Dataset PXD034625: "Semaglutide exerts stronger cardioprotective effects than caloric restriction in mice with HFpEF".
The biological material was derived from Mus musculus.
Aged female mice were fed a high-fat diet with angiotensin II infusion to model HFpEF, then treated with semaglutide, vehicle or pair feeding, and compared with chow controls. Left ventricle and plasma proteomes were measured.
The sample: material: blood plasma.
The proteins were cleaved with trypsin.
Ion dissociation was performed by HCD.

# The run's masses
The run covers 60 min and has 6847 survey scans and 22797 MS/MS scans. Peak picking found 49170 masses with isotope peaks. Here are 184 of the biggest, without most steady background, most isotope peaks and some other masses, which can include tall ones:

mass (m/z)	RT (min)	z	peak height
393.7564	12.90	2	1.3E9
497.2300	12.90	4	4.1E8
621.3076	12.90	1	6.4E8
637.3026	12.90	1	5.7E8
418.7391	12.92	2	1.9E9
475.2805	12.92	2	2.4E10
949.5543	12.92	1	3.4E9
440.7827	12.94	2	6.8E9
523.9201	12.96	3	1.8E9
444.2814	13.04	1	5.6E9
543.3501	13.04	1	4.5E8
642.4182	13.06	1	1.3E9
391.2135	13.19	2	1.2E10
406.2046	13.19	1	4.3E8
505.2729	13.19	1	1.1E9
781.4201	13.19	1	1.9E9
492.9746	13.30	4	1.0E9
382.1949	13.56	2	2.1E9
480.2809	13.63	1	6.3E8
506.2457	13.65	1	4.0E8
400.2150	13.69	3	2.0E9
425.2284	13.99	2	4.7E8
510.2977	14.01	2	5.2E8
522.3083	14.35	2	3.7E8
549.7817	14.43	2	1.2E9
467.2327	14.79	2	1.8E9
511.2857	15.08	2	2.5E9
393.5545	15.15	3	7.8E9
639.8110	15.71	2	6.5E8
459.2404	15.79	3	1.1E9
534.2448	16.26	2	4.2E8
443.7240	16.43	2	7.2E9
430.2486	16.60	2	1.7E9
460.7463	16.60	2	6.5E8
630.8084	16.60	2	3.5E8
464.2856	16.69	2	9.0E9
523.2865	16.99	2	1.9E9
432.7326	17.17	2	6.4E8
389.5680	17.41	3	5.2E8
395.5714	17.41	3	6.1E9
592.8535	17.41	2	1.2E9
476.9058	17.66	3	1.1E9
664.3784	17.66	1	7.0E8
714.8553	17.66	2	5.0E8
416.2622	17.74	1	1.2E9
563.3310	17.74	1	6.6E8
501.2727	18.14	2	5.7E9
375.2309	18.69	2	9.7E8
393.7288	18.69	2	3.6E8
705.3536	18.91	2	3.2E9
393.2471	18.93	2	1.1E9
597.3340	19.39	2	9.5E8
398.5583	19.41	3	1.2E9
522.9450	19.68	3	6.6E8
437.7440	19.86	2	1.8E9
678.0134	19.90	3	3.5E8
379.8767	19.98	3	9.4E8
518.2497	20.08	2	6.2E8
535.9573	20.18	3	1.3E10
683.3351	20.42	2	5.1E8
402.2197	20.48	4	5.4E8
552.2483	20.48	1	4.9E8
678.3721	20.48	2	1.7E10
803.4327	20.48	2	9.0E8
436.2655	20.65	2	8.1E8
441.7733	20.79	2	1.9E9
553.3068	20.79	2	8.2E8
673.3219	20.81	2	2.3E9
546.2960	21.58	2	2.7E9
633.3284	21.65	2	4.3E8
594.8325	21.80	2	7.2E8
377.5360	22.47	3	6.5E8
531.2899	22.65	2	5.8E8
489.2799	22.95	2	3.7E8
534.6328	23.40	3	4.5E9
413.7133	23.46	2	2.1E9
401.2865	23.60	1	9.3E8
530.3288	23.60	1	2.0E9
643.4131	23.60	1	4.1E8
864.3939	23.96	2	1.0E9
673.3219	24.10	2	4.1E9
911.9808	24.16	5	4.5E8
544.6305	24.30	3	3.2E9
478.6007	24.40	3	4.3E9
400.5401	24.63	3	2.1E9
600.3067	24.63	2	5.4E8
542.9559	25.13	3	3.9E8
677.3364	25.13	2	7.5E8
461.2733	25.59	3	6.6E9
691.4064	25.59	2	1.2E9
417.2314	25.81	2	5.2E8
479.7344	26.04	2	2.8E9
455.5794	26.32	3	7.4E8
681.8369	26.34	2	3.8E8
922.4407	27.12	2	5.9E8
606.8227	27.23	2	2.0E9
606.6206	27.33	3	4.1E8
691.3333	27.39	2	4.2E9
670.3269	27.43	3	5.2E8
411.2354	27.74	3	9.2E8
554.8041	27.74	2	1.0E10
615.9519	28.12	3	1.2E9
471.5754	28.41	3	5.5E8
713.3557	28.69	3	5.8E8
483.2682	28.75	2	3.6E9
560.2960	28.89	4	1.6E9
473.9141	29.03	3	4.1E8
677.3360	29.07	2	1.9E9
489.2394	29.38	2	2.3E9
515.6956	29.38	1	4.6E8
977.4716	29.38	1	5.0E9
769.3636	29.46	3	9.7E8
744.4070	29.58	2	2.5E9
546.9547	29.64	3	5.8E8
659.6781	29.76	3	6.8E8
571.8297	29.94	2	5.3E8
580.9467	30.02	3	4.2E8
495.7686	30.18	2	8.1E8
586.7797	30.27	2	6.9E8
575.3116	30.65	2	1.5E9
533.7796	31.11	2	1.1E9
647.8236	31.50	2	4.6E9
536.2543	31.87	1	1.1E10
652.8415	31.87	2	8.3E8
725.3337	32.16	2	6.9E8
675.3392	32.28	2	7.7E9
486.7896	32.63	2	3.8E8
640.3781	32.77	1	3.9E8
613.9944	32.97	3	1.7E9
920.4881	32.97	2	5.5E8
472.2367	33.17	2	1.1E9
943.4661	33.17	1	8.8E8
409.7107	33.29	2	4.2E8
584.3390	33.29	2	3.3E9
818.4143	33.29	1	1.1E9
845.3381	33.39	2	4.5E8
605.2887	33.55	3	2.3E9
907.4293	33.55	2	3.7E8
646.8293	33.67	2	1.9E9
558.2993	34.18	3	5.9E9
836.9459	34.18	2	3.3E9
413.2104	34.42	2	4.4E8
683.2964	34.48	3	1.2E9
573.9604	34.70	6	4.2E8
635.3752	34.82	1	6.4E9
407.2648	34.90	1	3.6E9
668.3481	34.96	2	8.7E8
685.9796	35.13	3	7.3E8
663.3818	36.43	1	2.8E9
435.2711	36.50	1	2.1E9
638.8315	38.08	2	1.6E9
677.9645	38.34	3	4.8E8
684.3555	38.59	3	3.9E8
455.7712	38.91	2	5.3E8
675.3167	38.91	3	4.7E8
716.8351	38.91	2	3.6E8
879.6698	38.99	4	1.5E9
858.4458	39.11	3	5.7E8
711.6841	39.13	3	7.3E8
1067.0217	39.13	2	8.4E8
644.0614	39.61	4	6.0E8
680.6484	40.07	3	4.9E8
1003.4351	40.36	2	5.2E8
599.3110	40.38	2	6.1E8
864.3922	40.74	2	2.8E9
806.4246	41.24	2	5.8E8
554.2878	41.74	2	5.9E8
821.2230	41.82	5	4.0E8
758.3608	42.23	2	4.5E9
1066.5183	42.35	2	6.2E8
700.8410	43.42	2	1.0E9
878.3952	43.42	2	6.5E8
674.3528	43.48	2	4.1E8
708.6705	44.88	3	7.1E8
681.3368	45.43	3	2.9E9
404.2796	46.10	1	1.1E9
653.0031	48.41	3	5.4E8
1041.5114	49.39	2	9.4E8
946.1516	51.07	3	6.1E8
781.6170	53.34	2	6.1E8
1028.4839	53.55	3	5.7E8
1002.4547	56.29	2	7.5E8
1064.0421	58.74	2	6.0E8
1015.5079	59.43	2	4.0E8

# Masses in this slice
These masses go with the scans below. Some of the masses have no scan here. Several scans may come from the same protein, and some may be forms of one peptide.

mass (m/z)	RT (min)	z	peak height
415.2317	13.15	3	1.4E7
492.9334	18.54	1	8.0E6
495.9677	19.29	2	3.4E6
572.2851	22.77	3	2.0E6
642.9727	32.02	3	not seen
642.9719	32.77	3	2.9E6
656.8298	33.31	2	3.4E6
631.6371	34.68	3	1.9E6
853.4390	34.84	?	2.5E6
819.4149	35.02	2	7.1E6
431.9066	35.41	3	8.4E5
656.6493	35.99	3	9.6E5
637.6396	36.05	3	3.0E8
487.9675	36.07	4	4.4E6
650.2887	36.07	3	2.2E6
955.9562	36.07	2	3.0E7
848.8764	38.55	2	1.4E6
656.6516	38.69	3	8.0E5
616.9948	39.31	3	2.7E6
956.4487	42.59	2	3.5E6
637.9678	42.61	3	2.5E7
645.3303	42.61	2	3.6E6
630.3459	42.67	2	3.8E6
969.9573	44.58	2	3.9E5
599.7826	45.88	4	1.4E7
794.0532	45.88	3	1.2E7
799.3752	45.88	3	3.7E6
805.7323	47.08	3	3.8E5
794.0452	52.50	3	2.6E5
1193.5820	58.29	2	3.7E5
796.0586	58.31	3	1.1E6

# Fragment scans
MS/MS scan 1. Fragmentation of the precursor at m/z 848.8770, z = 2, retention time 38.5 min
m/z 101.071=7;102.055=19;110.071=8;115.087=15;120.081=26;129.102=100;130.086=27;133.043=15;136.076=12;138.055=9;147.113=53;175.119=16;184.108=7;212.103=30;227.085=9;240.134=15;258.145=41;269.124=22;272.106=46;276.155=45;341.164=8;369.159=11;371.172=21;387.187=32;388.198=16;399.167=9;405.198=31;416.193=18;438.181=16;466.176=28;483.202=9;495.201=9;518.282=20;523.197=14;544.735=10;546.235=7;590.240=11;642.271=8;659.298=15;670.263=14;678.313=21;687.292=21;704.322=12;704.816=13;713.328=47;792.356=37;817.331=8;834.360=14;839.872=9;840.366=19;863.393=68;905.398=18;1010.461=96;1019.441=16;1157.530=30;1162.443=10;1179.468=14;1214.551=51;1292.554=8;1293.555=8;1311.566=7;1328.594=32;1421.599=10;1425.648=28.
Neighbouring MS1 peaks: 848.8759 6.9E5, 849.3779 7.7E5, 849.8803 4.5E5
Candidates:
#1 C(+39.99)KPNGFFANC(+57.02)IEEK 75%
Source protein: Serglycin (Srgn, P13609), if the peptide is right
Assigned peaks:
y1+ 147.113
y2+ 276.155
y3+ 405.198
y4+ 518.282
y5+ 678.313
y6+ 792.356
y7+ 863.393
y8+ 1010.461
y9+ 1157.530
y10+ 1214.551
y11+ 1328.594
y12+ 1425.648
y12++ 713.328
b2+ 272.106
b3+ 369.159
b4+ 483.202
b6+ 687.292
b7+ 834.360
b8+ 905.398
b9+ 1019.441
b10+ 1179.468
b10++ 590.240
b11+ 1292.554
b12+ 1421.599
y1-H2O+ 129.102
y1-NH3+ 130.086
y2-H2O+ 258.145
y3-H2O+ 387.187
y11-NH3+ 1311.566
y12-H2O++ 704.322
y12-NH3++ 704.816
b4-NH3+ 466.176
b5-NH3+ 523.197
b6-NH3+ 670.263
b7-NH3+ 817.331
b10-NH3+ 1162.443
a3+ 341.164
a6+ 659.298
prec-H2O++ 839.872
prec-NH3++ 840.366
internal PN-CO 184.108
internal PN 212.103
internal PNG 269.124
internal PNGF 416.193
Imm-E 102.055
Imm-F 120.081
Imm-C(cam) 133.043
b11+ iso1 1293.555

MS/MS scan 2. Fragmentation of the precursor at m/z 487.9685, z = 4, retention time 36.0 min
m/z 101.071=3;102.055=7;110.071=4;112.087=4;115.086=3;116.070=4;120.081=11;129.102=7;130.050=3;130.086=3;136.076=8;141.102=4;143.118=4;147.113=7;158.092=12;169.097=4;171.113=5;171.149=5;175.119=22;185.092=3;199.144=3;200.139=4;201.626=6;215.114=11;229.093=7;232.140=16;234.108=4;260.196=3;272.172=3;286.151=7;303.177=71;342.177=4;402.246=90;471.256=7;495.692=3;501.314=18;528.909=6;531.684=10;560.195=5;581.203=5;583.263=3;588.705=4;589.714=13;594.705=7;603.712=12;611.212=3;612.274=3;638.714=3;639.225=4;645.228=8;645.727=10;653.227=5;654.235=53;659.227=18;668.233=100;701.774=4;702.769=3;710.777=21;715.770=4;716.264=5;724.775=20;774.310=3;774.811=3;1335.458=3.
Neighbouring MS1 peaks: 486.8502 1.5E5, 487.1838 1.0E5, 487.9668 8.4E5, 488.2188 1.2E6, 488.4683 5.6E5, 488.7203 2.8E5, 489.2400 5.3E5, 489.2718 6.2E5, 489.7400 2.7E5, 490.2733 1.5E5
Candidates:
#1 NSYPHFYDGSEIVVAGR and a calcium ion in place of two protons (+37.947 Da), position not fixed by the fragments 90%
Source protein: Inter-alpha-trypsin inhibitor heavy chain H3 (Itih3, Q61704)
Assigned peaks:
y1+ 175.119
y2+ 232.140
y3+ 303.177
y4+ 402.246
y4++ 201.626
y5+ 501.314
y14+++ 528.909
y15+++ 583.263
y16+++ 612.274
b8++ 531.684
b9++ 560.195
b10++ 603.712
b11+ 1335.458
b11++ 668.233
b12++ 724.775
b13++ 774.310
y1-NH3+ 158.092
y2-NH3+ 215.114
y3-NH3+ 286.151
b10-H2O++ 594.705
b11-H2O++ 659.227
b12-H2O++ 715.770
b12-NH3++ 716.264
internal VA-CO 143.118
internal VA 171.113
internal VV-CO 171.149
internal VV 199.144
Imm-E 102.055
Imm-H 110.071
Imm-R-NH3 112.087
Imm-F 120.081
Imm-Y 136.076
b13++ iso1 774.811

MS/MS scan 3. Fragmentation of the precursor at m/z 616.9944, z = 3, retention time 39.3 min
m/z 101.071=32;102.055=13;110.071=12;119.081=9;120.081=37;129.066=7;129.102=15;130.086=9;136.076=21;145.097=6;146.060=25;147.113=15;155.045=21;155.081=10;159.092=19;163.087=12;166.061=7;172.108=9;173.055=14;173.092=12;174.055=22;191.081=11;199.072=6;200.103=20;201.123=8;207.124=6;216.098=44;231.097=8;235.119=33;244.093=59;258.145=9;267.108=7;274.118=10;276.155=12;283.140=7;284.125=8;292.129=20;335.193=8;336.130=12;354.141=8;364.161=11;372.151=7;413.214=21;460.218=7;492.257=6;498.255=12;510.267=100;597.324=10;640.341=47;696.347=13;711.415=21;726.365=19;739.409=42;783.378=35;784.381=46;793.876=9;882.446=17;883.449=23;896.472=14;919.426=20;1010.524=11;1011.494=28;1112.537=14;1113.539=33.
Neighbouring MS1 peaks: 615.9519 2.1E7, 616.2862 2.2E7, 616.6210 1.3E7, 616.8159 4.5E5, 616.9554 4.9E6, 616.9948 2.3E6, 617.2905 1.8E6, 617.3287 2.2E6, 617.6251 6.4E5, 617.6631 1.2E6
Candidates:
#1 RSLPEGVVDGIEVYSTK 99%
Source protein: Inter-alpha-trypsin inhibitor heavy chain H3 (Itih3, Q61704)
Assigned peaks:
y1+ 147.113
y3+ 335.193
y4+ 498.255
y5+ 597.324
y6+ 726.365
y8+ 896.472
y9+ 1011.494
b6+ 640.341
b7+ 739.409
b10+ 1010.524
y1-H2O+ 129.102
y1-NH3+ 130.086
a7+ 711.415
internal PEG 284.125
Imm-E 102.055
Imm-Y 136.076

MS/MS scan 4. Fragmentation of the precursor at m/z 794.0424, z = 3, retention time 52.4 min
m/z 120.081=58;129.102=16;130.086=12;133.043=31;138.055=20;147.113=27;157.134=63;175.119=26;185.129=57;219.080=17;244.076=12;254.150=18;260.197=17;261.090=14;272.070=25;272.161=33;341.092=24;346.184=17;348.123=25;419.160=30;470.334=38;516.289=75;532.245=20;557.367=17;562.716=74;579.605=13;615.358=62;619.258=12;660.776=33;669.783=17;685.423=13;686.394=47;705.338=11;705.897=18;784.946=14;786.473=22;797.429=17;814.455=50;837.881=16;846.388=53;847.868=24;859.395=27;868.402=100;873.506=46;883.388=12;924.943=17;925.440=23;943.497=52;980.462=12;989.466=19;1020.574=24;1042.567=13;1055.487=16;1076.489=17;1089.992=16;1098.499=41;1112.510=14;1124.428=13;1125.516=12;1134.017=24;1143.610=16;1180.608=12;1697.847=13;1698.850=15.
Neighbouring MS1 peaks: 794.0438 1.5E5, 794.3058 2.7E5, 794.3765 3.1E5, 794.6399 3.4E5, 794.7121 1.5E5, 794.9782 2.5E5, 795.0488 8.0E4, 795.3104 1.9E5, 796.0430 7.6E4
Candidates:
#1 IASMEIPNDDITVEQAVGLGNR plus a calcium ion in place of two protons (+37.947 Da), site not determined 90%
Source protein: Leukemia inhibitory factor receptor (Lifr, P42703)
Assigned peaks:
y1+ 175.119
y3+ 346.184
y5+ 516.289
y6+ 615.358
y7+ 686.394
y8+ 814.455
y9+ 943.497
y10+ 1042.567
y11+ 1143.610
y16++ 868.402
y17++ 924.943
y18++ 989.466
y20++ 1098.499
y21++ 1134.017
b2+ 185.129
b3+ 272.161
b5+ 532.245
b10+ 1124.428
y8-NH3+ 797.429
y16-H2O++ 859.395
y18-H2O++ 980.462
y20-NH3++ 1089.992
y21-NH3++ 1125.516
b3-H2O+ 254.150
a2+ 157.134
internal SM 219.080
internal ME 261.090
internal SME 348.123
internal ASME 419.160
y17++ iso1 925.440

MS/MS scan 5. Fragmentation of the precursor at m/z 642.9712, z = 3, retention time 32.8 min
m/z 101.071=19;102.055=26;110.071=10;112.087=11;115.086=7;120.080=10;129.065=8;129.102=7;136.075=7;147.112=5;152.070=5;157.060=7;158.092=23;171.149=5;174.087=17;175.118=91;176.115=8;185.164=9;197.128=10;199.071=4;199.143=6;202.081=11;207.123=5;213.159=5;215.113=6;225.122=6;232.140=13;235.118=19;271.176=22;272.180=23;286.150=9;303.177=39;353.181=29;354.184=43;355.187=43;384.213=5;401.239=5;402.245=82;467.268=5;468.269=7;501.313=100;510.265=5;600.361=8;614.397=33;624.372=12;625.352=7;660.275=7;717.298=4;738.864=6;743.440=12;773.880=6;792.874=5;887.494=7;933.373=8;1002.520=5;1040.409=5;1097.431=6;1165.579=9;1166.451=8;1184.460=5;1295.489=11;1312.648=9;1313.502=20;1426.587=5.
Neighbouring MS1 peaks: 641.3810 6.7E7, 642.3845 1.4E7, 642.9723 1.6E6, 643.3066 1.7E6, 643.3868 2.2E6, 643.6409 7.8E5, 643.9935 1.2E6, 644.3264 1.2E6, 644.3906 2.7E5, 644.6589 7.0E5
Candidates:
#1 NSYP(+15.99)HFYDGSEIVVAGR 35%
#2 NSYPH(+15.99)FYDGSEIVVAGR 30%
Source protein: Inter-alpha-trypsin inhibitor heavy chain H3 (Itih3, Q61704), if the peptide is right
Assigned peaks, taking the likeliest candidate:
y1+ 175.118
y2+ 232.140
y3+ 303.177
y4+ 402.245
y5+ 501.313
y6+ 614.397
y7+ 743.440
y9+ 887.494
y10+ 1002.520
y11+ 1165.579
y12+ 1312.648
b2+ 202.081
b8+ 1040.409
b9+ 1097.431
b10+ 1184.460
b11+ 1313.502
b12+ 1426.587
y1-NH3+ 158.092
y2-NH3+ 215.113
y3-NH3+ 286.150
b10-H2O+ 1166.451
b11-H2O+ 1295.489
a2+ 174.087
internal AG-CO 101.071
internal AG 129.065
internal VV-CO 171.149
internal IV-CO 185.164
internal VV 199.143
internal IV 213.159
Imm-E 102.055
Imm-H 110.071
Imm-R-NH3 112.087
Imm-F 120.080
Imm-Y 136.075

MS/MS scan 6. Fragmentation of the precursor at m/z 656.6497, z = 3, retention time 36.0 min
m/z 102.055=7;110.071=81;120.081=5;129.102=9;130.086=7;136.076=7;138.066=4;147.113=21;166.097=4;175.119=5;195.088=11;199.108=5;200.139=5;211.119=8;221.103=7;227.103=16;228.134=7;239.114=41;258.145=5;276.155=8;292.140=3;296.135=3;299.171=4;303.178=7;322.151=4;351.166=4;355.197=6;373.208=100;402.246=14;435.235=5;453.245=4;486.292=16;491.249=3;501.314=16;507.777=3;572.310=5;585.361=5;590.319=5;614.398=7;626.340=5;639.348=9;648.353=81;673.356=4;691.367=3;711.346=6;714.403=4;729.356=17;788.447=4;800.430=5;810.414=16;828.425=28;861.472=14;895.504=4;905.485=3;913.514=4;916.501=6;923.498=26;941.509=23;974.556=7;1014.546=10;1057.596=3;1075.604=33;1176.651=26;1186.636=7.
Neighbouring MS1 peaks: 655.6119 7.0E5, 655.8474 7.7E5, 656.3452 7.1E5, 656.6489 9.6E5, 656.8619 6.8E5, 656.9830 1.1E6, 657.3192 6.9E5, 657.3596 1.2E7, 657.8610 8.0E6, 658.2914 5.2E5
Candidates:
#1 NSYPH(+57.02)FYDGSEIVVAGR 20%
#2 NSYPHFYDGSE(+57.02)IVVAGR 10%
Source protein: Inter-alpha-trypsin inhibitor heavy chain H3 (Itih3, Q61704), if the peptide is right
Assigned peaks, taking the likeliest candidate:
y1+ 175.119
y3+ 303.178
y4+ 402.246
y5+ 501.314
y6+ 614.398
Imm-E 102.055
Imm-H 110.071
Imm-F 120.081
Imm-Y 136.076

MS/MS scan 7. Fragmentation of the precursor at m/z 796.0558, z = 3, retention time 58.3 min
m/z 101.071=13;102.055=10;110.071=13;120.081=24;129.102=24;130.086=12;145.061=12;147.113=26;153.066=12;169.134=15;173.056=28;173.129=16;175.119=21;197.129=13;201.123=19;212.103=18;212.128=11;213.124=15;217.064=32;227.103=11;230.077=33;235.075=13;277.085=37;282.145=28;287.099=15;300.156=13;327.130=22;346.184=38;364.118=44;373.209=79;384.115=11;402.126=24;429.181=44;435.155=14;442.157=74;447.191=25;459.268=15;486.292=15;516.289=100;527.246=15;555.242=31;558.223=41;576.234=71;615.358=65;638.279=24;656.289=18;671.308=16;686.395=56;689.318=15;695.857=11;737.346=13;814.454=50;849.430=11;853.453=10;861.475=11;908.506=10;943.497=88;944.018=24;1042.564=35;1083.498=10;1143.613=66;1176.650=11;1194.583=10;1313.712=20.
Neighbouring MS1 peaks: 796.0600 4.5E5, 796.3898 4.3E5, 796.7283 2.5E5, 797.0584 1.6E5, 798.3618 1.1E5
Relative to scan 4, this peptide measures about 6.04 Da heavier. The peaks in common include scan 4's y3+, y5+, y6+, y7+, y8+, y9+, y10+ and y11+.
Candidates:
#1 (+27.99)-IASM(+15.99)EIPNDDITVEQAVGLGNR 90%
Source protein: Leukemia inhibitory factor receptor (Lifr, P42703)
Assigned peaks:
y1+ 175.119
y3+ 346.184
y4+ 459.268
y5+ 516.289
y6+ 615.358
y7+ 686.395
y8+ 814.454
y9+ 943.497
y10+ 1042.564
y11+ 1143.613
y16++ 849.430
b2+ 213.124
b3+ 300.156
b4+ 447.191
b5+ 576.234
b6+ 689.318
b3-H2O+ 282.145
b4-H2O+ 429.181
b5-H2O+ 558.223
b6-H2O+ 671.308
internal TV-CO 173.129
internal TV 201.123
internal PN 212.103
internal SM(+15.99)-H2O 217.064
internal ND 230.077
internal SM(+15.99) 235.075
internal M(+15.99)E 277.085
internal PND 327.130
internal SM(+15.99)E 364.118
internal ASM(+15.99)E 435.155
internal PNDD 442.157
internal PNDDI 555.242
internal PNDDIT 656.289
Imm-Q 101.071
Imm-E 102.055

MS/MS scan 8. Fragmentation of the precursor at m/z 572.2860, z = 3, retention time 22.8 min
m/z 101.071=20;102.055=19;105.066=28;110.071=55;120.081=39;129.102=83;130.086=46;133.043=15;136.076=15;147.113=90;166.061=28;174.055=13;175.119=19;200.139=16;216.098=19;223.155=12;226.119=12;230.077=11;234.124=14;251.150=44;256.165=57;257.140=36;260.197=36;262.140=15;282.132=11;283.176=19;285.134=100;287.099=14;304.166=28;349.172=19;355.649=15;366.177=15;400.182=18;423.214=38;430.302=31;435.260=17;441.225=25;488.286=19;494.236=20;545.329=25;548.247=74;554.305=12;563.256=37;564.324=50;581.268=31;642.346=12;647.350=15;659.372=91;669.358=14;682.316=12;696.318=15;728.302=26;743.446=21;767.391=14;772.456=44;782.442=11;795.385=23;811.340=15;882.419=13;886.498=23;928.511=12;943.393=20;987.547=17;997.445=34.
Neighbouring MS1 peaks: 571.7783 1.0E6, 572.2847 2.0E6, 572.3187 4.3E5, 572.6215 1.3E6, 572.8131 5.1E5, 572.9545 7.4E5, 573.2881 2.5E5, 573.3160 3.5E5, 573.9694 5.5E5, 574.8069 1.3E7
Candidates:
#1 IHDQSM(+15.99)TNINDGLLK 99%
Source protein: Inter-alpha-trypsin inhibitor heavy chain H3 (Itih3, Q61704)
Assigned peaks:
y1+ 147.113
y2+ 260.197
y4+ 430.302
y5+ 545.329
y6+ 659.372
y7+ 772.456
y8+ 886.498
y9+ 987.547
b2+ 251.150
b3+ 366.177
b4+ 494.236
b5+ 581.268
b6+ 728.302
b8+ 943.393
y1-H2O+ 129.102
y1-NH3+ 130.086
y6-NH3+ 642.346
b5-H2O+ 563.256
b5-H2O++ 282.132
b6-H2O++ 355.649
b7-H2O+ 811.340
a2+ 223.155
internal NDG 287.099
internal INDG 400.182
Imm-Q 101.071
Imm-H 110.071

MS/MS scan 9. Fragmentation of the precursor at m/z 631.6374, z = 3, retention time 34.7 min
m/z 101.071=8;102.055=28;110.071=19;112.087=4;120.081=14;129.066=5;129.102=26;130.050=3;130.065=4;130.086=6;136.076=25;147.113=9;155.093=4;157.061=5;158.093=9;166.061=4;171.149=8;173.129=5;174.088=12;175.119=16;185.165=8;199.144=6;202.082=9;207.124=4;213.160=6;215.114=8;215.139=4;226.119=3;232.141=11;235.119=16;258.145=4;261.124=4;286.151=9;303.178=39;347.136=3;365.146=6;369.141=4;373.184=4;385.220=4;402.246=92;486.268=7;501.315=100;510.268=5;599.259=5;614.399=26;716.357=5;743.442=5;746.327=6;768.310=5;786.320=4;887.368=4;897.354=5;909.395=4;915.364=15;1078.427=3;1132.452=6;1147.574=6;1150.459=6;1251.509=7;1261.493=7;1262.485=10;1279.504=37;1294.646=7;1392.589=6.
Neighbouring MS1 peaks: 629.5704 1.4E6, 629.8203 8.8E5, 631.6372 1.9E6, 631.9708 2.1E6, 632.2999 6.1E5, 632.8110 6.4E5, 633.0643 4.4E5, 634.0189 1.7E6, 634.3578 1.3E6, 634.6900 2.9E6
Against scan 2, this peptide measures about 55.95 Da lighter. Recurring here: that scan's y1+, y2+, y3+, y4+ and y5+. Moved by the same mass: that scan's b11+ to 1279.504.
Candidates:
#1 NSYPHFYD(-18.01)GSEIVVAGR 60%
#2 NSYPHFYDGS(-18.01)EIVVAGR 30%
Source protein: Inter-alpha-trypsin inhibitor heavy chain H3 (Itih3, Q61704)
Assigned peaks, taking the likeliest candidate:
y1+ 175.119
y2+ 232.141
y3+ 303.178
y4+ 402.246
y5+ 501.315
y6+ 614.399
y7+ 743.442
y11+ 1147.574
y12+ 1294.646
y13++ 716.357
b2+ 202.082
b3+ 365.146
b5+ 599.259
b6+ 746.327
b7+ 909.395
b10+ 1150.459
b11+ 1279.504
b12+ 1392.589
y1-NH3+ 158.093
y2-NH3+ 215.114
y3-NH3+ 286.151
y4-NH3+ 385.220
b3-H2O+ 347.136
b10-H2O+ 1132.452
b11-H2O+ 1261.493
b11-NH3+ 1262.485
a2+ 174.088
a11+ 1251.509
internal AG-CO 101.071
internal AG 129.066
internal VV-CO 171.149
internal IV-CO 185.165
internal VV 199.144
internal PH-CO 207.124
internal IV 213.160
internal PH 235.119
internal YP 261.124
Imm-E 102.055
Imm-H 110.071
Imm-R-NH3 112.087
Imm-F 120.081
Imm-Y 136.076

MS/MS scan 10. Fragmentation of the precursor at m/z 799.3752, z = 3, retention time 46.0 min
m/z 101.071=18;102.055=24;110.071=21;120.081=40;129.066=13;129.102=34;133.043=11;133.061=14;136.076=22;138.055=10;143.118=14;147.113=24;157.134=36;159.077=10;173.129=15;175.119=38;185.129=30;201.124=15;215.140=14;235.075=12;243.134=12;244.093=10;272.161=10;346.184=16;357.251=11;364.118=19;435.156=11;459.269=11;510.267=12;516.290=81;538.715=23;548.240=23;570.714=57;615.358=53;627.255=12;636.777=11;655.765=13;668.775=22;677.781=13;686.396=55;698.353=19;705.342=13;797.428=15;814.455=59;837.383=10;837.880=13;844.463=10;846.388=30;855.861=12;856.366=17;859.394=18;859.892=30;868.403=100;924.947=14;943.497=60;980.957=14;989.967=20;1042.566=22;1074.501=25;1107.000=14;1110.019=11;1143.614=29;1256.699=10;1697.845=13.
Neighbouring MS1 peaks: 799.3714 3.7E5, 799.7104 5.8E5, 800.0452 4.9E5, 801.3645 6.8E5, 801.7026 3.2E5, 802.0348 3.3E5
Against scan 4, the neutral mass is about 16.00 Da heavier. The peaks in common include scan 4's y6+, y7+, y8+, y9+, y10+, y11+, y16++ and y17++. Moved by the same mass: that scan's b5+ to 548.240.
Candidates:
#1 IASM(+15.99)EIPNDDITVEQAVGLGNR + a calcium ion in place of two protons (+37.947 Da) (site open) 90%
Source protein: Leukemia inhibitory factor receptor (Lifr, P42703)
Assigned peaks:
y1+ 175.119
y3+ 346.184
y4+ 459.269
y5+ 516.290
y6+ 615.358
y7+ 686.396
y8+ 814.455
y9+ 943.497
y10+ 1042.566
y11+ 1143.614
y12+ 1256.699
y16++ 868.403
y17++ 924.947
b2+ 185.129
b3+ 272.161
b5+ 548.240
y8-NH3+ 797.428
y16-H2O++ 859.394
y16-NH3++ 859.892
y18-NH3++ 980.957
a2+ 157.134
internal AS 159.077
internal TV-CO 173.129
internal TV 201.124
internal IT 215.140
internal SM(+15.99) 235.075
internal EI 243.134
internal SM(+15.99)E 364.118
internal ASM(+15.99)E 435.156
Imm-Q 101.071
Imm-E 102.055

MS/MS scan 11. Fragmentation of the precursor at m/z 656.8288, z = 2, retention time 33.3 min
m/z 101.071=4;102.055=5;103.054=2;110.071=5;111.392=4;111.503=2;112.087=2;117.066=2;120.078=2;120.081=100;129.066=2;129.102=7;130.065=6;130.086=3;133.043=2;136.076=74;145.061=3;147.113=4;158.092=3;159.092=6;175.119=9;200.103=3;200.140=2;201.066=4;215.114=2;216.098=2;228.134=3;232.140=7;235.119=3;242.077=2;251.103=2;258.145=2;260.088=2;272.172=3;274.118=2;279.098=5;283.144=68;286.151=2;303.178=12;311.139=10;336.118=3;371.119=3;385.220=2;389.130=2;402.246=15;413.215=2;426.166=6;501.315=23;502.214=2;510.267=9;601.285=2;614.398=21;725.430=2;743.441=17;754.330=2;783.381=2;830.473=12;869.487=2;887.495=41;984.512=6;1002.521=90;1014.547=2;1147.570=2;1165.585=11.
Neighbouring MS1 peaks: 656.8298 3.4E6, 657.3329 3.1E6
Relative to scan 2, this peptide measures about 636.20 Da lighter. Shared peaks include scan 2's y1+, y2+, y3+, y4+ and y5+.
Candidates:
#1 FYDGSEIVVAGR 99%
Source protein: Inter-alpha-trypsin inhibitor heavy chain H3 (Itih3, Q61704)
Assigned peaks:
y1+ 175.119
y2+ 232.140
y3+ 303.178
y4+ 402.246
y5+ 501.315
y6+ 614.398
y7+ 743.441
y8+ 830.473
y9+ 887.495
y10+ 1002.521
y11+ 1165.585
b2+ 311.139
b3+ 426.166
y1-NH3+ 158.092
y2-NH3+ 215.114
y3-NH3+ 286.151
y4-NH3+ 385.220
y7-H2O+ 725.430
y9-H2O+ 869.487
y10-H2O+ 984.512
y11-H2O+ 1147.570
a2+ 283.144
internal AG-CO 101.071
internal GS-CO 117.066
internal AG 129.066
internal GS 145.061
internal VAG 228.134
internal DGS-H2O 242.077
internal YD-CO 251.103
internal DGS 260.088
internal YD 279.098
internal YDG 336.118
internal DGSE 389.130
Imm-E 102.055
Imm-R-NH3 112.087
Imm-F 120.081
Imm-Y 136.076

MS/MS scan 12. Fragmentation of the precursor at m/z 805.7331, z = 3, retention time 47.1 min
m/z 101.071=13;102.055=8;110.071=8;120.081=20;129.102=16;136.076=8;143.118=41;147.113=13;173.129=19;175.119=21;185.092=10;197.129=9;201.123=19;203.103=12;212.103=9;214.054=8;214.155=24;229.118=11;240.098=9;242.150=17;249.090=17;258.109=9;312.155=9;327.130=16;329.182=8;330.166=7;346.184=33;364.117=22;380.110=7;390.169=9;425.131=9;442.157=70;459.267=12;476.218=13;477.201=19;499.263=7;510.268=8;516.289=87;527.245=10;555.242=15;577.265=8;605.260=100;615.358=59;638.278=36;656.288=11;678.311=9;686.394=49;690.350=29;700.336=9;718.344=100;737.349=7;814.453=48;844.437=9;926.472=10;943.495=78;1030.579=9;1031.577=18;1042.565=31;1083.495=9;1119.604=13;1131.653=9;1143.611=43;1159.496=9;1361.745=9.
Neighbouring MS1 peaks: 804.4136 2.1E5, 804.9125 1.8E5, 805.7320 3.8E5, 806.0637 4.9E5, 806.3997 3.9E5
Compared with scan 10, the neutral mass is about 19.07 Da heavier. Recurring here: scan 10's y4+, y5+, y6+, y7+, y8+, y9+, y10+ and y11+.
Candidates:
#1 (+57.02)-IASM(+15.99)EIPNDDITVEQAVGLGNR 70%
Source protein: Leukemia inhibitory factor receptor (Lifr, P42703), if the peptide is right
Assigned peaks:
y1+ 175.119
y3+ 346.184
y4+ 459.267
y5+ 516.289
y6+ 615.358
y7+ 686.394
y8+ 814.453
y9+ 943.495
y10+ 1042.565
y11+ 1143.611
b2+ 242.150
b3+ 329.182
b4+ 476.218
b5+ 605.260
b6+ 718.344
b10+ 1159.496
y5-NH3+ 499.263
y9-NH3+ 926.472
b6-H2O+ 700.336
a1+ 143.118
a2+ 214.155
a5+ 577.265
a6+ 690.350
internal TV-CO 173.129
internal TV 201.123
internal PN 212.103
internal DI 229.118
internal EQ-H2O 240.098
internal EQ 258.109
internal DIT-H2O 312.155
internal PND 327.130
internal DIT 330.166
internal SM(+15.99)E 364.117
internal M(+15.99)EI 390.169
internal PNDD 442.157
internal SM(+15.99)EI 477.201
internal PNDDI 555.242
internal PNDDIT 656.288
Imm-Q 101.071
Imm-E 102.055

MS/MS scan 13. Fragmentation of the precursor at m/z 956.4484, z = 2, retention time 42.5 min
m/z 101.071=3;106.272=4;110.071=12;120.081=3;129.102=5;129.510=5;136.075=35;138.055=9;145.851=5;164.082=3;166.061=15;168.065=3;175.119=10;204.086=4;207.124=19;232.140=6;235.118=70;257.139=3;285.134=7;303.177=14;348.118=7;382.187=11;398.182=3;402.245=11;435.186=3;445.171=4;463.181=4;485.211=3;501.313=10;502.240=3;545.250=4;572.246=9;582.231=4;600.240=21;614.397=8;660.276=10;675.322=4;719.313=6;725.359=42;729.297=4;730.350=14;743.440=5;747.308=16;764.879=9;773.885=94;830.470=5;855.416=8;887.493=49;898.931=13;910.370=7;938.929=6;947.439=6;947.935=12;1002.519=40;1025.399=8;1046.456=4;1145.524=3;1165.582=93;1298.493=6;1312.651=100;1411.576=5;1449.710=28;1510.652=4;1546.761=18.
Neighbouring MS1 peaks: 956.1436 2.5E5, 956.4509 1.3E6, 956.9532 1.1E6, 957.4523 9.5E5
Relative to scan 2, the neutral mass is about 36.96 Da lighter. Shared peaks include that scan's y1+, y2+, y3+, y4+ and y5+. Shifted by that mass: scan 2's b11+ to 1298.493.
Candidates:
#1 N(+0.98)SYPHFYDGSEIVVAGR 99%
Source protein: Inter-alpha-trypsin inhibitor heavy chain H3 (Itih3, Q61704)
Assigned peaks:
y1+ 175.119
y2+ 232.140
y3+ 303.177
y4+ 402.245
y5+ 501.313
y6+ 614.397
y7+ 743.440
y8+ 830.470
y9+ 887.493
y10+ 1002.519
y11+ 1165.582
y12+ 1312.651
y13+ 1449.710
y13++ 725.359
y14+ 1546.761
y14++ 773.885
y15++ 855.416
y16++ 898.931
b4+ 463.181
b5+ 600.240
b6+ 747.308
b7+ 910.370
b8+ 1025.399
b11+ 1298.493
b12+ 1411.576
b13+ 1510.652
y14-H2O++ 764.879
b3-H2O+ 348.118
b4-H2O+ 445.171
b5-H2O+ 582.231
b6-H2O+ 729.297
a4+ 435.186
a5+ 572.246
a6+ 719.313
prec-H2O++ 947.439
prec-NH3++ 947.935
internal PH-CO 207.124
internal PH 235.118
internal HF-CO 257.139
internal HF 285.134
internal PHF 382.187
internal YPH 398.182
internal SYPH 485.211
internal YPHF 545.250
internal PHFYD 660.276
Imm-H 110.071
Imm-F 120.081
Imm-Y 136.075

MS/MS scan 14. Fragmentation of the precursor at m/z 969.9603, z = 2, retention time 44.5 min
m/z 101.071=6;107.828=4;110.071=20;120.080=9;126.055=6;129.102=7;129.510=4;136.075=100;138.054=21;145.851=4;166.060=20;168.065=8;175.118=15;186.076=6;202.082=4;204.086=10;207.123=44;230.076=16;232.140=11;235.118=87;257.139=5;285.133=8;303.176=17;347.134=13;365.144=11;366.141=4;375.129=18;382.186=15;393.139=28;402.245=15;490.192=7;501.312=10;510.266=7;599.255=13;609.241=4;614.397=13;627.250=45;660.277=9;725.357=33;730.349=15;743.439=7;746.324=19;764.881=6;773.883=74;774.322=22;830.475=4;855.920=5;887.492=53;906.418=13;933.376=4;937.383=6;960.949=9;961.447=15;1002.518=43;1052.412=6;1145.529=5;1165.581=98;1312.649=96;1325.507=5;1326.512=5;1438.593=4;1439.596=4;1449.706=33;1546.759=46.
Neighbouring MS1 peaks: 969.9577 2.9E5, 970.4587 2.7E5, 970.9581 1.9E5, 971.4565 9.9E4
Compared with scan 2, this peptide measures about 9.94 Da lighter. The peaks in common include that scan's y1+, y2+, y3+, y4+ and y5+. Moved by the same mass: that scan's b11+ to 1325.507.
Candidates:
#1 (+27.99)-NSYPHFYDGSEIVVAGR 80%
#2 NS(+27.99)YPHFYDGSEIVVAGR 5%
Source protein: Inter-alpha-trypsin inhibitor heavy chain H3 (Itih3, Q61704)
Assigned peaks, taking the likeliest candidate:
y1+ 175.118
y2+ 232.140
y3+ 303.176
y4+ 402.245
y5+ 501.312
y6+ 614.397
y7+ 743.439
y8+ 830.475
y9+ 887.492
y10+ 1002.518
y11+ 1165.581
y12+ 1312.649
y13+ 1449.706
y13++ 725.357
y14+ 1546.759
y14++ 773.883
b2+ 230.076
b3+ 393.139
b4+ 490.192
b5+ 627.250
b6+ 774.322
b7+ 937.383
b8+ 1052.412
b11+ 1325.507
b12+ 1438.593
y14-H2O++ 764.881
b3-H2O+ 375.129
b5-H2O+ 609.241
a2+ 202.082
a3+ 365.144
a5+ 599.255
a6+ 746.324
prec-H2O++ 960.949
internal PH-CO 207.123
internal PH 235.118
internal HF-CO 257.139
internal HF 285.133
internal PHF 382.186
internal PHFYD 660.277
Imm-H 110.071
Imm-F 120.080
Imm-Y 136.075
prec-H2O++ iso1 961.447
b11+ iso1 1326.512
b12+ iso1 1439.596

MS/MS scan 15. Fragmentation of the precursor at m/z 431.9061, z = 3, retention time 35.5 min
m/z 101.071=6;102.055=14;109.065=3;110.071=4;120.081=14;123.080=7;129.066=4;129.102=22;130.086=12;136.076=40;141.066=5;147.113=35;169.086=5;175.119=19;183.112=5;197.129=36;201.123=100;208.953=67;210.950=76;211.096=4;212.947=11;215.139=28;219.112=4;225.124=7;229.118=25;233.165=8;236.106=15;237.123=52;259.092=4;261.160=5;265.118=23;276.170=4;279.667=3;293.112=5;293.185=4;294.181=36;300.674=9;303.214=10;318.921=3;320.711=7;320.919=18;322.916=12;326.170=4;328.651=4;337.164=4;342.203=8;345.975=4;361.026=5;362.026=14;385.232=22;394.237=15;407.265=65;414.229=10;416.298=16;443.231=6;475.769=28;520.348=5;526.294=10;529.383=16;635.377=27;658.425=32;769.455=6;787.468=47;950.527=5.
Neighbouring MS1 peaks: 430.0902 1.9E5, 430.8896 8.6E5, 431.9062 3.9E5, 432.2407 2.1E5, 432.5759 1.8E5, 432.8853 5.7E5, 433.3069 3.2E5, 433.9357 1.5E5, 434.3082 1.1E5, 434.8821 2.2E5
Candidates:
#1 ELTYEELLKR 99%
Source protein: Inter-alpha-trypsin inhibitor heavy chain H3 (Itih3, Q61704)
Assigned peaks:
y1+ 175.119
y2+ 303.214
y3+ 416.298
y4+ 529.383
y5+ 658.425
y6+ 787.468
y6++ 394.237
y7+ 950.527
y7++ 475.769
y8++ 526.294
y5-H2O++ 320.711
y6-H2O+ 769.455
y6-H2O++ 385.232
b2-H2O+ 225.124
b3-H2O+ 326.170
a1+ 102.055
a2+ 215.139
Imm-Y 136.076

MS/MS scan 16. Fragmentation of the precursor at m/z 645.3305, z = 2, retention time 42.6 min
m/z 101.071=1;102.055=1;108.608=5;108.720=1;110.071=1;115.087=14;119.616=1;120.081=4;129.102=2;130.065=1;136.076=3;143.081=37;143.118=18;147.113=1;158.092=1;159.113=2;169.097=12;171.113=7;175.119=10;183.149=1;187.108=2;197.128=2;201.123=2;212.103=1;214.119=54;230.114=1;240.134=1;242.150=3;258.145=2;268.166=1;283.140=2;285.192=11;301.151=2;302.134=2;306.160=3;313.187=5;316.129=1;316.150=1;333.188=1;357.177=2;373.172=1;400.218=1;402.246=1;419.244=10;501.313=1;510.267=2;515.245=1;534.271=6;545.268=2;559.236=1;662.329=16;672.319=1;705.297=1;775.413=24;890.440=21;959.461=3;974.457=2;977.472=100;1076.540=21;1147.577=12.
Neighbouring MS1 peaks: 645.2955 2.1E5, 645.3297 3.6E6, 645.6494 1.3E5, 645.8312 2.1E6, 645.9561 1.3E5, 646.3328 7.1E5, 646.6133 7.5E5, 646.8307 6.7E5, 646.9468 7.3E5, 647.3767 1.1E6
Candidates:
#1 AAAVSDIQDLMR 99%
Source protein: 26S proteasome non-ATPase regulatory subunit 9 (Psmd9, Q9CR00)
Assigned peaks:
y1+ 175.119
y2+ 306.160
y3+ 419.244
y4+ 534.271
y5+ 662.329
y6+ 775.413
y7+ 890.440
y8+ 977.472
y9+ 1076.540
y10+ 1147.577
b2+ 143.081
b3+ 214.119
b4+ 313.187
b5+ 400.218
b6+ 515.245
y1-NH3+ 158.092
y8-H2O+ 959.461
a2+ 115.087
a4+ 285.192
internal AV-CO 143.118
internal VS-CO 159.113
internal VS-H2O 169.097
internal AV 171.113
internal VS 187.108
internal AVS-H2O 240.134
internal IQ 242.150
internal AVS 258.145
internal VSD 302.134
internal SDI 316.150
internal DIQ 357.177
internal AVSD 373.172
Imm-Q 101.071

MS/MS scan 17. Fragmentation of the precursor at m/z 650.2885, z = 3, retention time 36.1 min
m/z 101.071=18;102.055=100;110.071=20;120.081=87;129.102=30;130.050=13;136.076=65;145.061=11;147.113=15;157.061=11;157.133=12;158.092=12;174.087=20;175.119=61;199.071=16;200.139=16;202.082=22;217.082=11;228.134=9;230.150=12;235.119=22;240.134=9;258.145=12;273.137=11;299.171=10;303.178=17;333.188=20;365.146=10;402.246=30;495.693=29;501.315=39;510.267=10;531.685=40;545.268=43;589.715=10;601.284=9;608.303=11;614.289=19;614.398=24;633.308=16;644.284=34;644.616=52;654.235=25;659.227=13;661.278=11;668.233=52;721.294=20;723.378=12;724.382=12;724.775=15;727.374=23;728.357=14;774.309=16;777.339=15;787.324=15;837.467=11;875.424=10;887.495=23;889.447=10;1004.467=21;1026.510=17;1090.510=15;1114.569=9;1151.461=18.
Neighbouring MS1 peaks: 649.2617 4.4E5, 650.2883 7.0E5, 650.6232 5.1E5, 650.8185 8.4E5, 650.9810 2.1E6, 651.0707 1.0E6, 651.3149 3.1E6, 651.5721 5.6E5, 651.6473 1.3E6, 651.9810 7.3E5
The same neutral mass as scan 2, in a different charge state and at about the same time. Shared peaks include that scan's b8++, b11++, b12++, b13++, y1+, y3+, y4+ and y5+.
Candidates:
#1 NSYPHFYDGSEIVVAGR, carrying a calcium ion in place of two protons (+37.947 Da) at an undetermined site 90%
Source protein: Inter-alpha-trypsin inhibitor heavy chain H3 (Itih3, Q61704)
Assigned peaks:
y1+ 175.119
y3+ 303.178
y4+ 402.246
y5+ 501.315
y6+ 614.398
y9+ 887.495
b2+ 202.082
b3+ 365.146
b8++ 531.685
b11++ 668.233
b12++ 724.775
b13++ 774.309
y1-NH3+ 158.092
b11-H2O++ 659.227
a2+ 174.087
prec-H2O+++ 644.284
prec-NH3+++ 644.616
internal GS 145.061
internal SE-H2O 199.071
internal SE 217.082
internal VAG 228.134
internal PH 235.119
Imm-E 102.055
Imm-H 110.071
Imm-F 120.081
Imm-Y 136.076

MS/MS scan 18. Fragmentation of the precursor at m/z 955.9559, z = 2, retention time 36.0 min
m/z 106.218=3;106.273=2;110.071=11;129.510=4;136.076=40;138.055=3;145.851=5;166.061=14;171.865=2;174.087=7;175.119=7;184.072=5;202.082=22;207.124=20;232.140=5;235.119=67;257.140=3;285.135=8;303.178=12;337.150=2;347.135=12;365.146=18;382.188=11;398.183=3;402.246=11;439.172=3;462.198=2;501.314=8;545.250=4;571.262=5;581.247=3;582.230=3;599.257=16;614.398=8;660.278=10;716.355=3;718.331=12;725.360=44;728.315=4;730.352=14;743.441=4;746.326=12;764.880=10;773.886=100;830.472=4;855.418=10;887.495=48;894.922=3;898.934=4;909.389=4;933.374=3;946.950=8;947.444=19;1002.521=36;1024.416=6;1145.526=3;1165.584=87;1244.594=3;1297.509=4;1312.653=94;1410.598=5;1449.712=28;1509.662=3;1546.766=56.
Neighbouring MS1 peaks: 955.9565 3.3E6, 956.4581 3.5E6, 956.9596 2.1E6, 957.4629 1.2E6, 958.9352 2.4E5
Compared with scan 13, the neutral mass is about 0.98 Da lighter. Shared peaks include scan 13's y11+, y12+, y13+, y13++, y14+, y14++, y15++ and y16++. Shifted by that mass: scan 13's b4+ to 462.198, b5+ to 599.257, b6+ to 746.326, b7+ to 909.389, b8+ to 1024.416.
Candidates:
#1 NSYPHFYDGSEIVVAGR 99%
Source protein: Inter-alpha-trypsin inhibitor heavy chain H3 (Itih3, Q61704)
Assigned peaks:
y1+ 175.119
y2+ 232.140
y3+ 303.178
y4+ 402.246
y5+ 501.314
y6+ 614.398
y7+ 743.441
y8+ 830.472
y9+ 887.495
y10+ 1002.521
y11+ 1165.584
y12+ 1312.653
y13+ 1449.712
y13++ 725.360
y14+ 1546.766
y14++ 773.886
y15++ 855.418
y16++ 898.934
b2+ 202.082
b3+ 365.146
b4+ 462.198
b5+ 599.257
b6+ 746.326
b7+ 909.389
b8+ 1024.416
b11+ 1297.509
b12+ 1410.598
b13+ 1509.662
y13-H2O++ 716.355
y14-H2O++ 764.880
b2-H2O+ 184.072
b3-H2O+ 347.135
b5-H2O+ 581.247
b5-NH3+ 582.230
b6-H2O+ 728.315
a2+ 174.087
a3+ 337.150
a5+ 571.262
a6+ 718.331
prec-H2O++ 946.950
prec-NH3++ 947.444
internal PH-CO 207.124
internal PH 235.119
internal HF-CO 257.140
internal HF 285.135
internal PHF 382.188
internal YPH 398.183
internal YPHF 545.250
internal PHFYD 660.278
Imm-H 110.071
Imm-Y 136.076

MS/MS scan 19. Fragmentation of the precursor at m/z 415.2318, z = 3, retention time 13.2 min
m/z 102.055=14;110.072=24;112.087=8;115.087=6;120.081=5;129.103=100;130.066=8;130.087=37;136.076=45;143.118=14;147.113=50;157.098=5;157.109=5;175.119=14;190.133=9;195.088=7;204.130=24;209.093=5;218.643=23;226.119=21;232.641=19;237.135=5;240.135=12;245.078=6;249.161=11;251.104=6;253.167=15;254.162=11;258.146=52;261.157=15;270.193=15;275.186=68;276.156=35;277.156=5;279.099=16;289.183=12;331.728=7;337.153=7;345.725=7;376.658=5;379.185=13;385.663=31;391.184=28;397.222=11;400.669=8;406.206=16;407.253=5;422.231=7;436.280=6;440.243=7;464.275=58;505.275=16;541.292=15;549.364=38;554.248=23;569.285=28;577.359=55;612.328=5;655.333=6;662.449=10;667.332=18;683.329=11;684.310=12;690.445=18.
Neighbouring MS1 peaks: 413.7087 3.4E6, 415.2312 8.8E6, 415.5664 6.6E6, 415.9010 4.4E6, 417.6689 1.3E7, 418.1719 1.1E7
Candidates:
#1 IRHGILYDEK 99%
Source protein: Complement factor H-related 1 (Cfhr1, Q61406)
Assigned peaks:
y1+ 147.113
y2+ 276.156
y3+ 391.184
y4+ 554.248
y5+ 667.332
b2+ 270.193
b3+ 407.253
b3++ 204.130
b4+ 464.275
b4++ 232.641
b5+ 577.359
b5++ 289.183
b6+ 690.445
b6++ 345.725
y1-H2O+ 129.103
y1-NH3+ 130.087
y2-H2O+ 258.146
b2-NH3+ 253.167
a4+ 436.280
a5+ 549.364
a6+ 662.449
internal HG 195.088
internal DE 245.078
internal LY-CO 249.161
internal YD-CO 251.104
internal LY 277.156
internal YD 279.099
Imm-E 102.055
Imm-H 110.072
Imm-R-NH3 112.087
Imm-Y 136.076

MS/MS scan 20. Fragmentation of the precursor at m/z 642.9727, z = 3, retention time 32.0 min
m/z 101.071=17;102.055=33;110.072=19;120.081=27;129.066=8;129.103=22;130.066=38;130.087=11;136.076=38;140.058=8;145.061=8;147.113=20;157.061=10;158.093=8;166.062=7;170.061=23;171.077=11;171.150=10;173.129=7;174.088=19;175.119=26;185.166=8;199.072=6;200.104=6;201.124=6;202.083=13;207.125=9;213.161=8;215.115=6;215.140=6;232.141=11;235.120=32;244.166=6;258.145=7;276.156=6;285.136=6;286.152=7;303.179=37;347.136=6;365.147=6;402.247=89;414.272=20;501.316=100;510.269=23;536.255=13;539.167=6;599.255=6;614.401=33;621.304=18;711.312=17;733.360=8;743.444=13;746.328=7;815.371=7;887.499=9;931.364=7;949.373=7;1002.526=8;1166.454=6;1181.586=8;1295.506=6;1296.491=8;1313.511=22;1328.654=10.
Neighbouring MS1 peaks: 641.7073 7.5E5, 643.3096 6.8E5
Candidates: unknown

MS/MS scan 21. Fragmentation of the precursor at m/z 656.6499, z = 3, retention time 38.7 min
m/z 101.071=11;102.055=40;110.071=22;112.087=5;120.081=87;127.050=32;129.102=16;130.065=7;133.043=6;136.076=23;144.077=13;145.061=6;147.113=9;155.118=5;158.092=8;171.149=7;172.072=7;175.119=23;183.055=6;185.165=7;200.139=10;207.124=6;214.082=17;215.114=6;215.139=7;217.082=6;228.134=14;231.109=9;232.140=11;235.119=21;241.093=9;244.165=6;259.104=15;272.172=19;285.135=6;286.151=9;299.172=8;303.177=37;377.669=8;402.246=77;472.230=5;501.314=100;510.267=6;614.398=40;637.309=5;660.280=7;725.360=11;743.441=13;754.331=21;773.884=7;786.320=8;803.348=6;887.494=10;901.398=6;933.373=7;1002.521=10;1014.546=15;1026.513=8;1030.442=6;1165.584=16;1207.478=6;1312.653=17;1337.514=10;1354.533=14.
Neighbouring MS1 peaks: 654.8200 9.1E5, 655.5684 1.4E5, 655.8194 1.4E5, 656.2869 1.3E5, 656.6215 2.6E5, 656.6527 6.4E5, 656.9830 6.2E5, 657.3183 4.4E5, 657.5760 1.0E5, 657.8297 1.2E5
Against scan 18, this peptide measures about 57.03 Da heavier. Recurring here: scan 18's y6+, y7+, y9+, y10+, y11+, y12+, y13++ and y14++. Shifted by that mass: scan 18's b6+ to 803.348, b11+ to 1354.533.
Candidates:
#1 (+57.02)-NSYPHFYDGSEIVVAGR 90%
Source protein: Inter-alpha-trypsin inhibitor heavy chain H3 (Itih3, Q61704)
Assigned peaks:
y1+ 175.119
y2+ 232.140
y3+ 303.177
y4+ 402.246
y5+ 501.314
y6+ 614.398
y7+ 743.441
y9+ 887.494
y10+ 1002.521
y11+ 1165.584
y12+ 1312.653
y13++ 725.360
y14++ 773.884
b1+ 172.072
b2+ 259.104
b6+ 803.348
b11+ 1354.533
y1-NH3+ 158.092
y2-NH3+ 215.114
y3-NH3+ 286.151
b2-H2O+ 241.093
b6-NH3+ 786.320
b10-H2O+ 1207.478
b11-NH3+ 1337.514
a1+ 144.077
a2+ 231.109
internal GS-H2O 127.050
internal GS 145.061
internal PH-CO 207.124
internal SE 217.082
internal VAG 228.134
internal PH 235.119
internal HF 285.135
internal PHFYD 660.280
Imm-E 102.055
Imm-H 110.071
Imm-R-NH3 112.087
Imm-F 120.081
Imm-Y 136.076

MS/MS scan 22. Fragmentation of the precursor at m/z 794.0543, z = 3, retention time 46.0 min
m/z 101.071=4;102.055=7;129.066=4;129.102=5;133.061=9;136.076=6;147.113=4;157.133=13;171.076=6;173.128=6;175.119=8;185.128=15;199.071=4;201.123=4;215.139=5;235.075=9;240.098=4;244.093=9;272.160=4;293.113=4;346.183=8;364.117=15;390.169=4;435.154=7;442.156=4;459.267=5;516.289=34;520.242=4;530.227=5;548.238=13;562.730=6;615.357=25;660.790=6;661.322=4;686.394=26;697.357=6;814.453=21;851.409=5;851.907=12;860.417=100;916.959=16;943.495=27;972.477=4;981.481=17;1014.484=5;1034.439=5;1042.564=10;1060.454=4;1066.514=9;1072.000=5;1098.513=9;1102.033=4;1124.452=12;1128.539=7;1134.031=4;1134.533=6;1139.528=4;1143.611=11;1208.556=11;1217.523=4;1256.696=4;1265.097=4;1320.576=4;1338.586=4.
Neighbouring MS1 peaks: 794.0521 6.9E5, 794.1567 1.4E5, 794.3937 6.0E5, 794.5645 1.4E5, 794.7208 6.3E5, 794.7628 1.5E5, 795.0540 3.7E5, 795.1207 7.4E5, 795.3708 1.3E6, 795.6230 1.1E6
Relative to scan 7, this peptide measures about 6.00 Da lighter. Shared peaks include scan 7's y4+, y5+, y6+, y7+, y8+, y9+, y10+ and y11+.
Candidates:
#1 IASM(+15.99)EIPNDDITVEQAVGLGNR plus a sodium ion in place of a proton (+21.982 Da), site not determined 90%
Source protein: Leukemia inhibitory factor receptor (Lifr, P42703)
Assigned peaks:
y1+ 175.119
y3+ 346.183
y4+ 459.267
y5+ 516.289
y6+ 615.357
y7+ 686.394
y8+ 814.453
y9+ 943.495
y10+ 1042.564
y11+ 1143.611
y12+ 1256.696
y13++ 697.357
y16++ 860.417
y17++ 916.959
y18++ 981.481
y20++ 1098.513
y21++ 1134.031
b2+ 185.128
b3+ 272.160
b5+ 548.238
b6+ 661.322
b10+ 1124.452
b12+ 1338.586
y16-H2O++ 851.409
y16-NH3++ 851.907
y18-H2O++ 972.477
y20-CH4SO++ 1066.514
y21-CH4SO++ 1102.033
b5-H2O+ 530.227
b10-CH4SO+ 1060.454
b12-H2O+ 1320.576
a2+ 157.133
a5+ 520.242
internal TV-CO 173.128
internal TV 201.123
internal IT 215.139
internal SM(+15.99) 235.075
internal SM(+15.99)E 364.117
internal M(+15.99)EI 390.169
internal ASM(+15.99)E 435.154
Imm-Q 101.071
Imm-E 102.055
y21++ iso1 1134.533

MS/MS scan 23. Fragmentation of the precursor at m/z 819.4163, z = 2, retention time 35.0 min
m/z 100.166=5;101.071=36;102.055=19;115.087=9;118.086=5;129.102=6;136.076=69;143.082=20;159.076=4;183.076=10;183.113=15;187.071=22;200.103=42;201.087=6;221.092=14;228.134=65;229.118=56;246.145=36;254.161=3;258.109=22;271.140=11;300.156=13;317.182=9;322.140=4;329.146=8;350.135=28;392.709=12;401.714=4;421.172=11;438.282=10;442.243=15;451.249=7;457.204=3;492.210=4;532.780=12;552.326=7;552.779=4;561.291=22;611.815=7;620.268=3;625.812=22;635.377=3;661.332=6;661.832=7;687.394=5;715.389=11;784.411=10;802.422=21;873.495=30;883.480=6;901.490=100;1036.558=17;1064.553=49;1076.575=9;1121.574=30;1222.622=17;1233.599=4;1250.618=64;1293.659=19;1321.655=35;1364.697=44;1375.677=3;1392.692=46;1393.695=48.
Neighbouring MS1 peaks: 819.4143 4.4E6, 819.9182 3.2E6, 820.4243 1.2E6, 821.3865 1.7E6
Candidates:
#1 RPAINYSVYGEAAQV 99%
Source protein: Proteoglycan 4 (Prg4, Q9JM99)
Assigned peaks:
y1+ 118.086
y2+ 246.145
y3+ 317.182
b2+ 254.161
b4+ 438.282
b5+ 552.326
b6+ 715.389
b7+ 802.422
b7++ 401.714
b8+ 901.490
b8++ 451.249
b9+ 1064.553
b9++ 532.780
b10+ 1121.574
b10++ 561.291
b11+ 1250.618
b11++ 625.812
b12+ 1321.655
b12++ 661.332
b13+ 1392.692
y2-H2O+ 228.134
y2-NH3+ 229.118
y3-NH3+ 300.156
b7-H2O+ 784.411
b7-H2O++ 392.709
b8-H2O+ 883.480
b8-H2O++ 442.243
b10-NH3++ 552.779
b11-NH3+ 1233.599
b13-NH3+ 1375.677
a6+ 687.394
a8+ 873.495
a9+ 1036.558
a11+ 1222.622
a12+ 1293.659
a13+ 1364.697
internal AA-CO 115.087
internal AA 143.082
internal GE-CO 159.076
internal EA-H2O 183.076
internal GE 187.071
internal AQ 200.103
internal EA 201.087
internal YG 221.092
internal GEA 258.109
internal AAQ 271.140
internal GEAA 329.146
internal YGE 350.135
internal YGEA 421.172
Imm-Q 101.071
Imm-E 102.055
Imm-Y 136.076
b12++ iso1 661.832
b13+ iso1 1393.695

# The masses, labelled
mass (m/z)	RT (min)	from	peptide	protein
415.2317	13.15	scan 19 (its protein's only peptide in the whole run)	IRHGILYDEK	Cfhr1 (rests on one peptide)
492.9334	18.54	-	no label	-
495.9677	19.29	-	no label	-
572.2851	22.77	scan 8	IHDQSM(+15.99)TNINDGLLK	Itih3
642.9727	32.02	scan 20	no label	-
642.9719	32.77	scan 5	NSYP(+15.99)HFYDGSEIVVAGR (only a guess)	Itih3, if the peptide is right
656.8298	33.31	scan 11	FYDGSEIVVAGR	Itih3
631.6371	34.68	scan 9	NSYPHFYD(-18.01)GSEIVVAGR (site uncertain)	Itih3
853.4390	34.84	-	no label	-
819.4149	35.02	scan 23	RPAINYSVYGEAAQV	Prg4
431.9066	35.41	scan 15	ELTYEELLKR	Itih3
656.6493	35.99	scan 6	NSYPH(+57.02)FYDGSEIVVAGR (only a guess)	Itih3, if the peptide is right
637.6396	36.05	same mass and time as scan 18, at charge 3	NSYPHFYDGSEIVVAGR	Itih3
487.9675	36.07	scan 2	NSYPHFYDGSEIVVAGR with a calcium ion in place of two protons (+37.947 Da) (unlocalised)	Itih3
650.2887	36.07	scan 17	NSYPHFYDGSEIVVAGR plus a calcium ion in place of two protons (+37.947 Da), site not determined	Itih3
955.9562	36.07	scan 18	NSYPHFYDGSEIVVAGR	Itih3
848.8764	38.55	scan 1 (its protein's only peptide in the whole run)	C(+39.99)KPNGFFANC(+57.02)IEEK (uncertain)	Srgn, if the peptide is right (rests on one peptide)
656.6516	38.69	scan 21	(+57.02)-NSYPHFYDGSEIVVAGR	Itih3
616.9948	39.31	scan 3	RSLPEGVVDGIEVYSTK	Itih3
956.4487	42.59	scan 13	N(+0.98)SYPHFYDGSEIVVAGR	Itih3
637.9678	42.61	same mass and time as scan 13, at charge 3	N(+0.98)SYPHFYDGSEIVVAGR	Itih3
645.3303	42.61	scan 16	AAAVSDIQDLMR	Psmd9
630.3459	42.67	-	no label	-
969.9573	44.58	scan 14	(+27.99)-NSYPHFYDGSEIVVAGR (site uncertain)	Itih3
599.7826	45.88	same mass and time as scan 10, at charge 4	IASM(+15.99)EIPNDDITVEQAVGLGNR + a calcium ion in place of two protons (+37.947 Da) (site open)	Lifr
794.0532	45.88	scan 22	IASM(+15.99)EIPNDDITVEQAVGLGNR with a sodium ion in place of a proton (+21.982 Da) (unlocalised)	Lifr
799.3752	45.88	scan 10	IASM(+15.99)EIPNDDITVEQAVGLGNR with a calcium ion in place of two protons (+37.947 Da); the site is not settled	Lifr
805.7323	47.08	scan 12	(+57.02)-IASM(+15.99)EIPNDDITVEQAVGLGNR (uncertain)	Lifr, if the peptide is right
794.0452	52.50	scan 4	IASMEIPNDDITVEQAVGLGNR plus a calcium ion in place of two protons (+37.947 Da), site not determined	Lifr
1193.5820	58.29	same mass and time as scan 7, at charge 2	(+27.99)-IASM(+15.99)EIPNDDITVEQAVGLGNR	Lifr
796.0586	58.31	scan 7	(+27.99)-IASM(+15.99)EIPNDDITVEQAVGLGNR	Lifr

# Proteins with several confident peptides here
- Scans 2, 3, 8, 9, 11, 13, 14, 15, 17, 18 and 21: 5 peptides of Inter-alpha-trypsin inhibitor heavy chain H3 (Itih3, Q61704). These scans cover residues 33-49, 153-162, 354-368 and 490-506 of its 889 residues. Scans 5 and 6 may belong here too.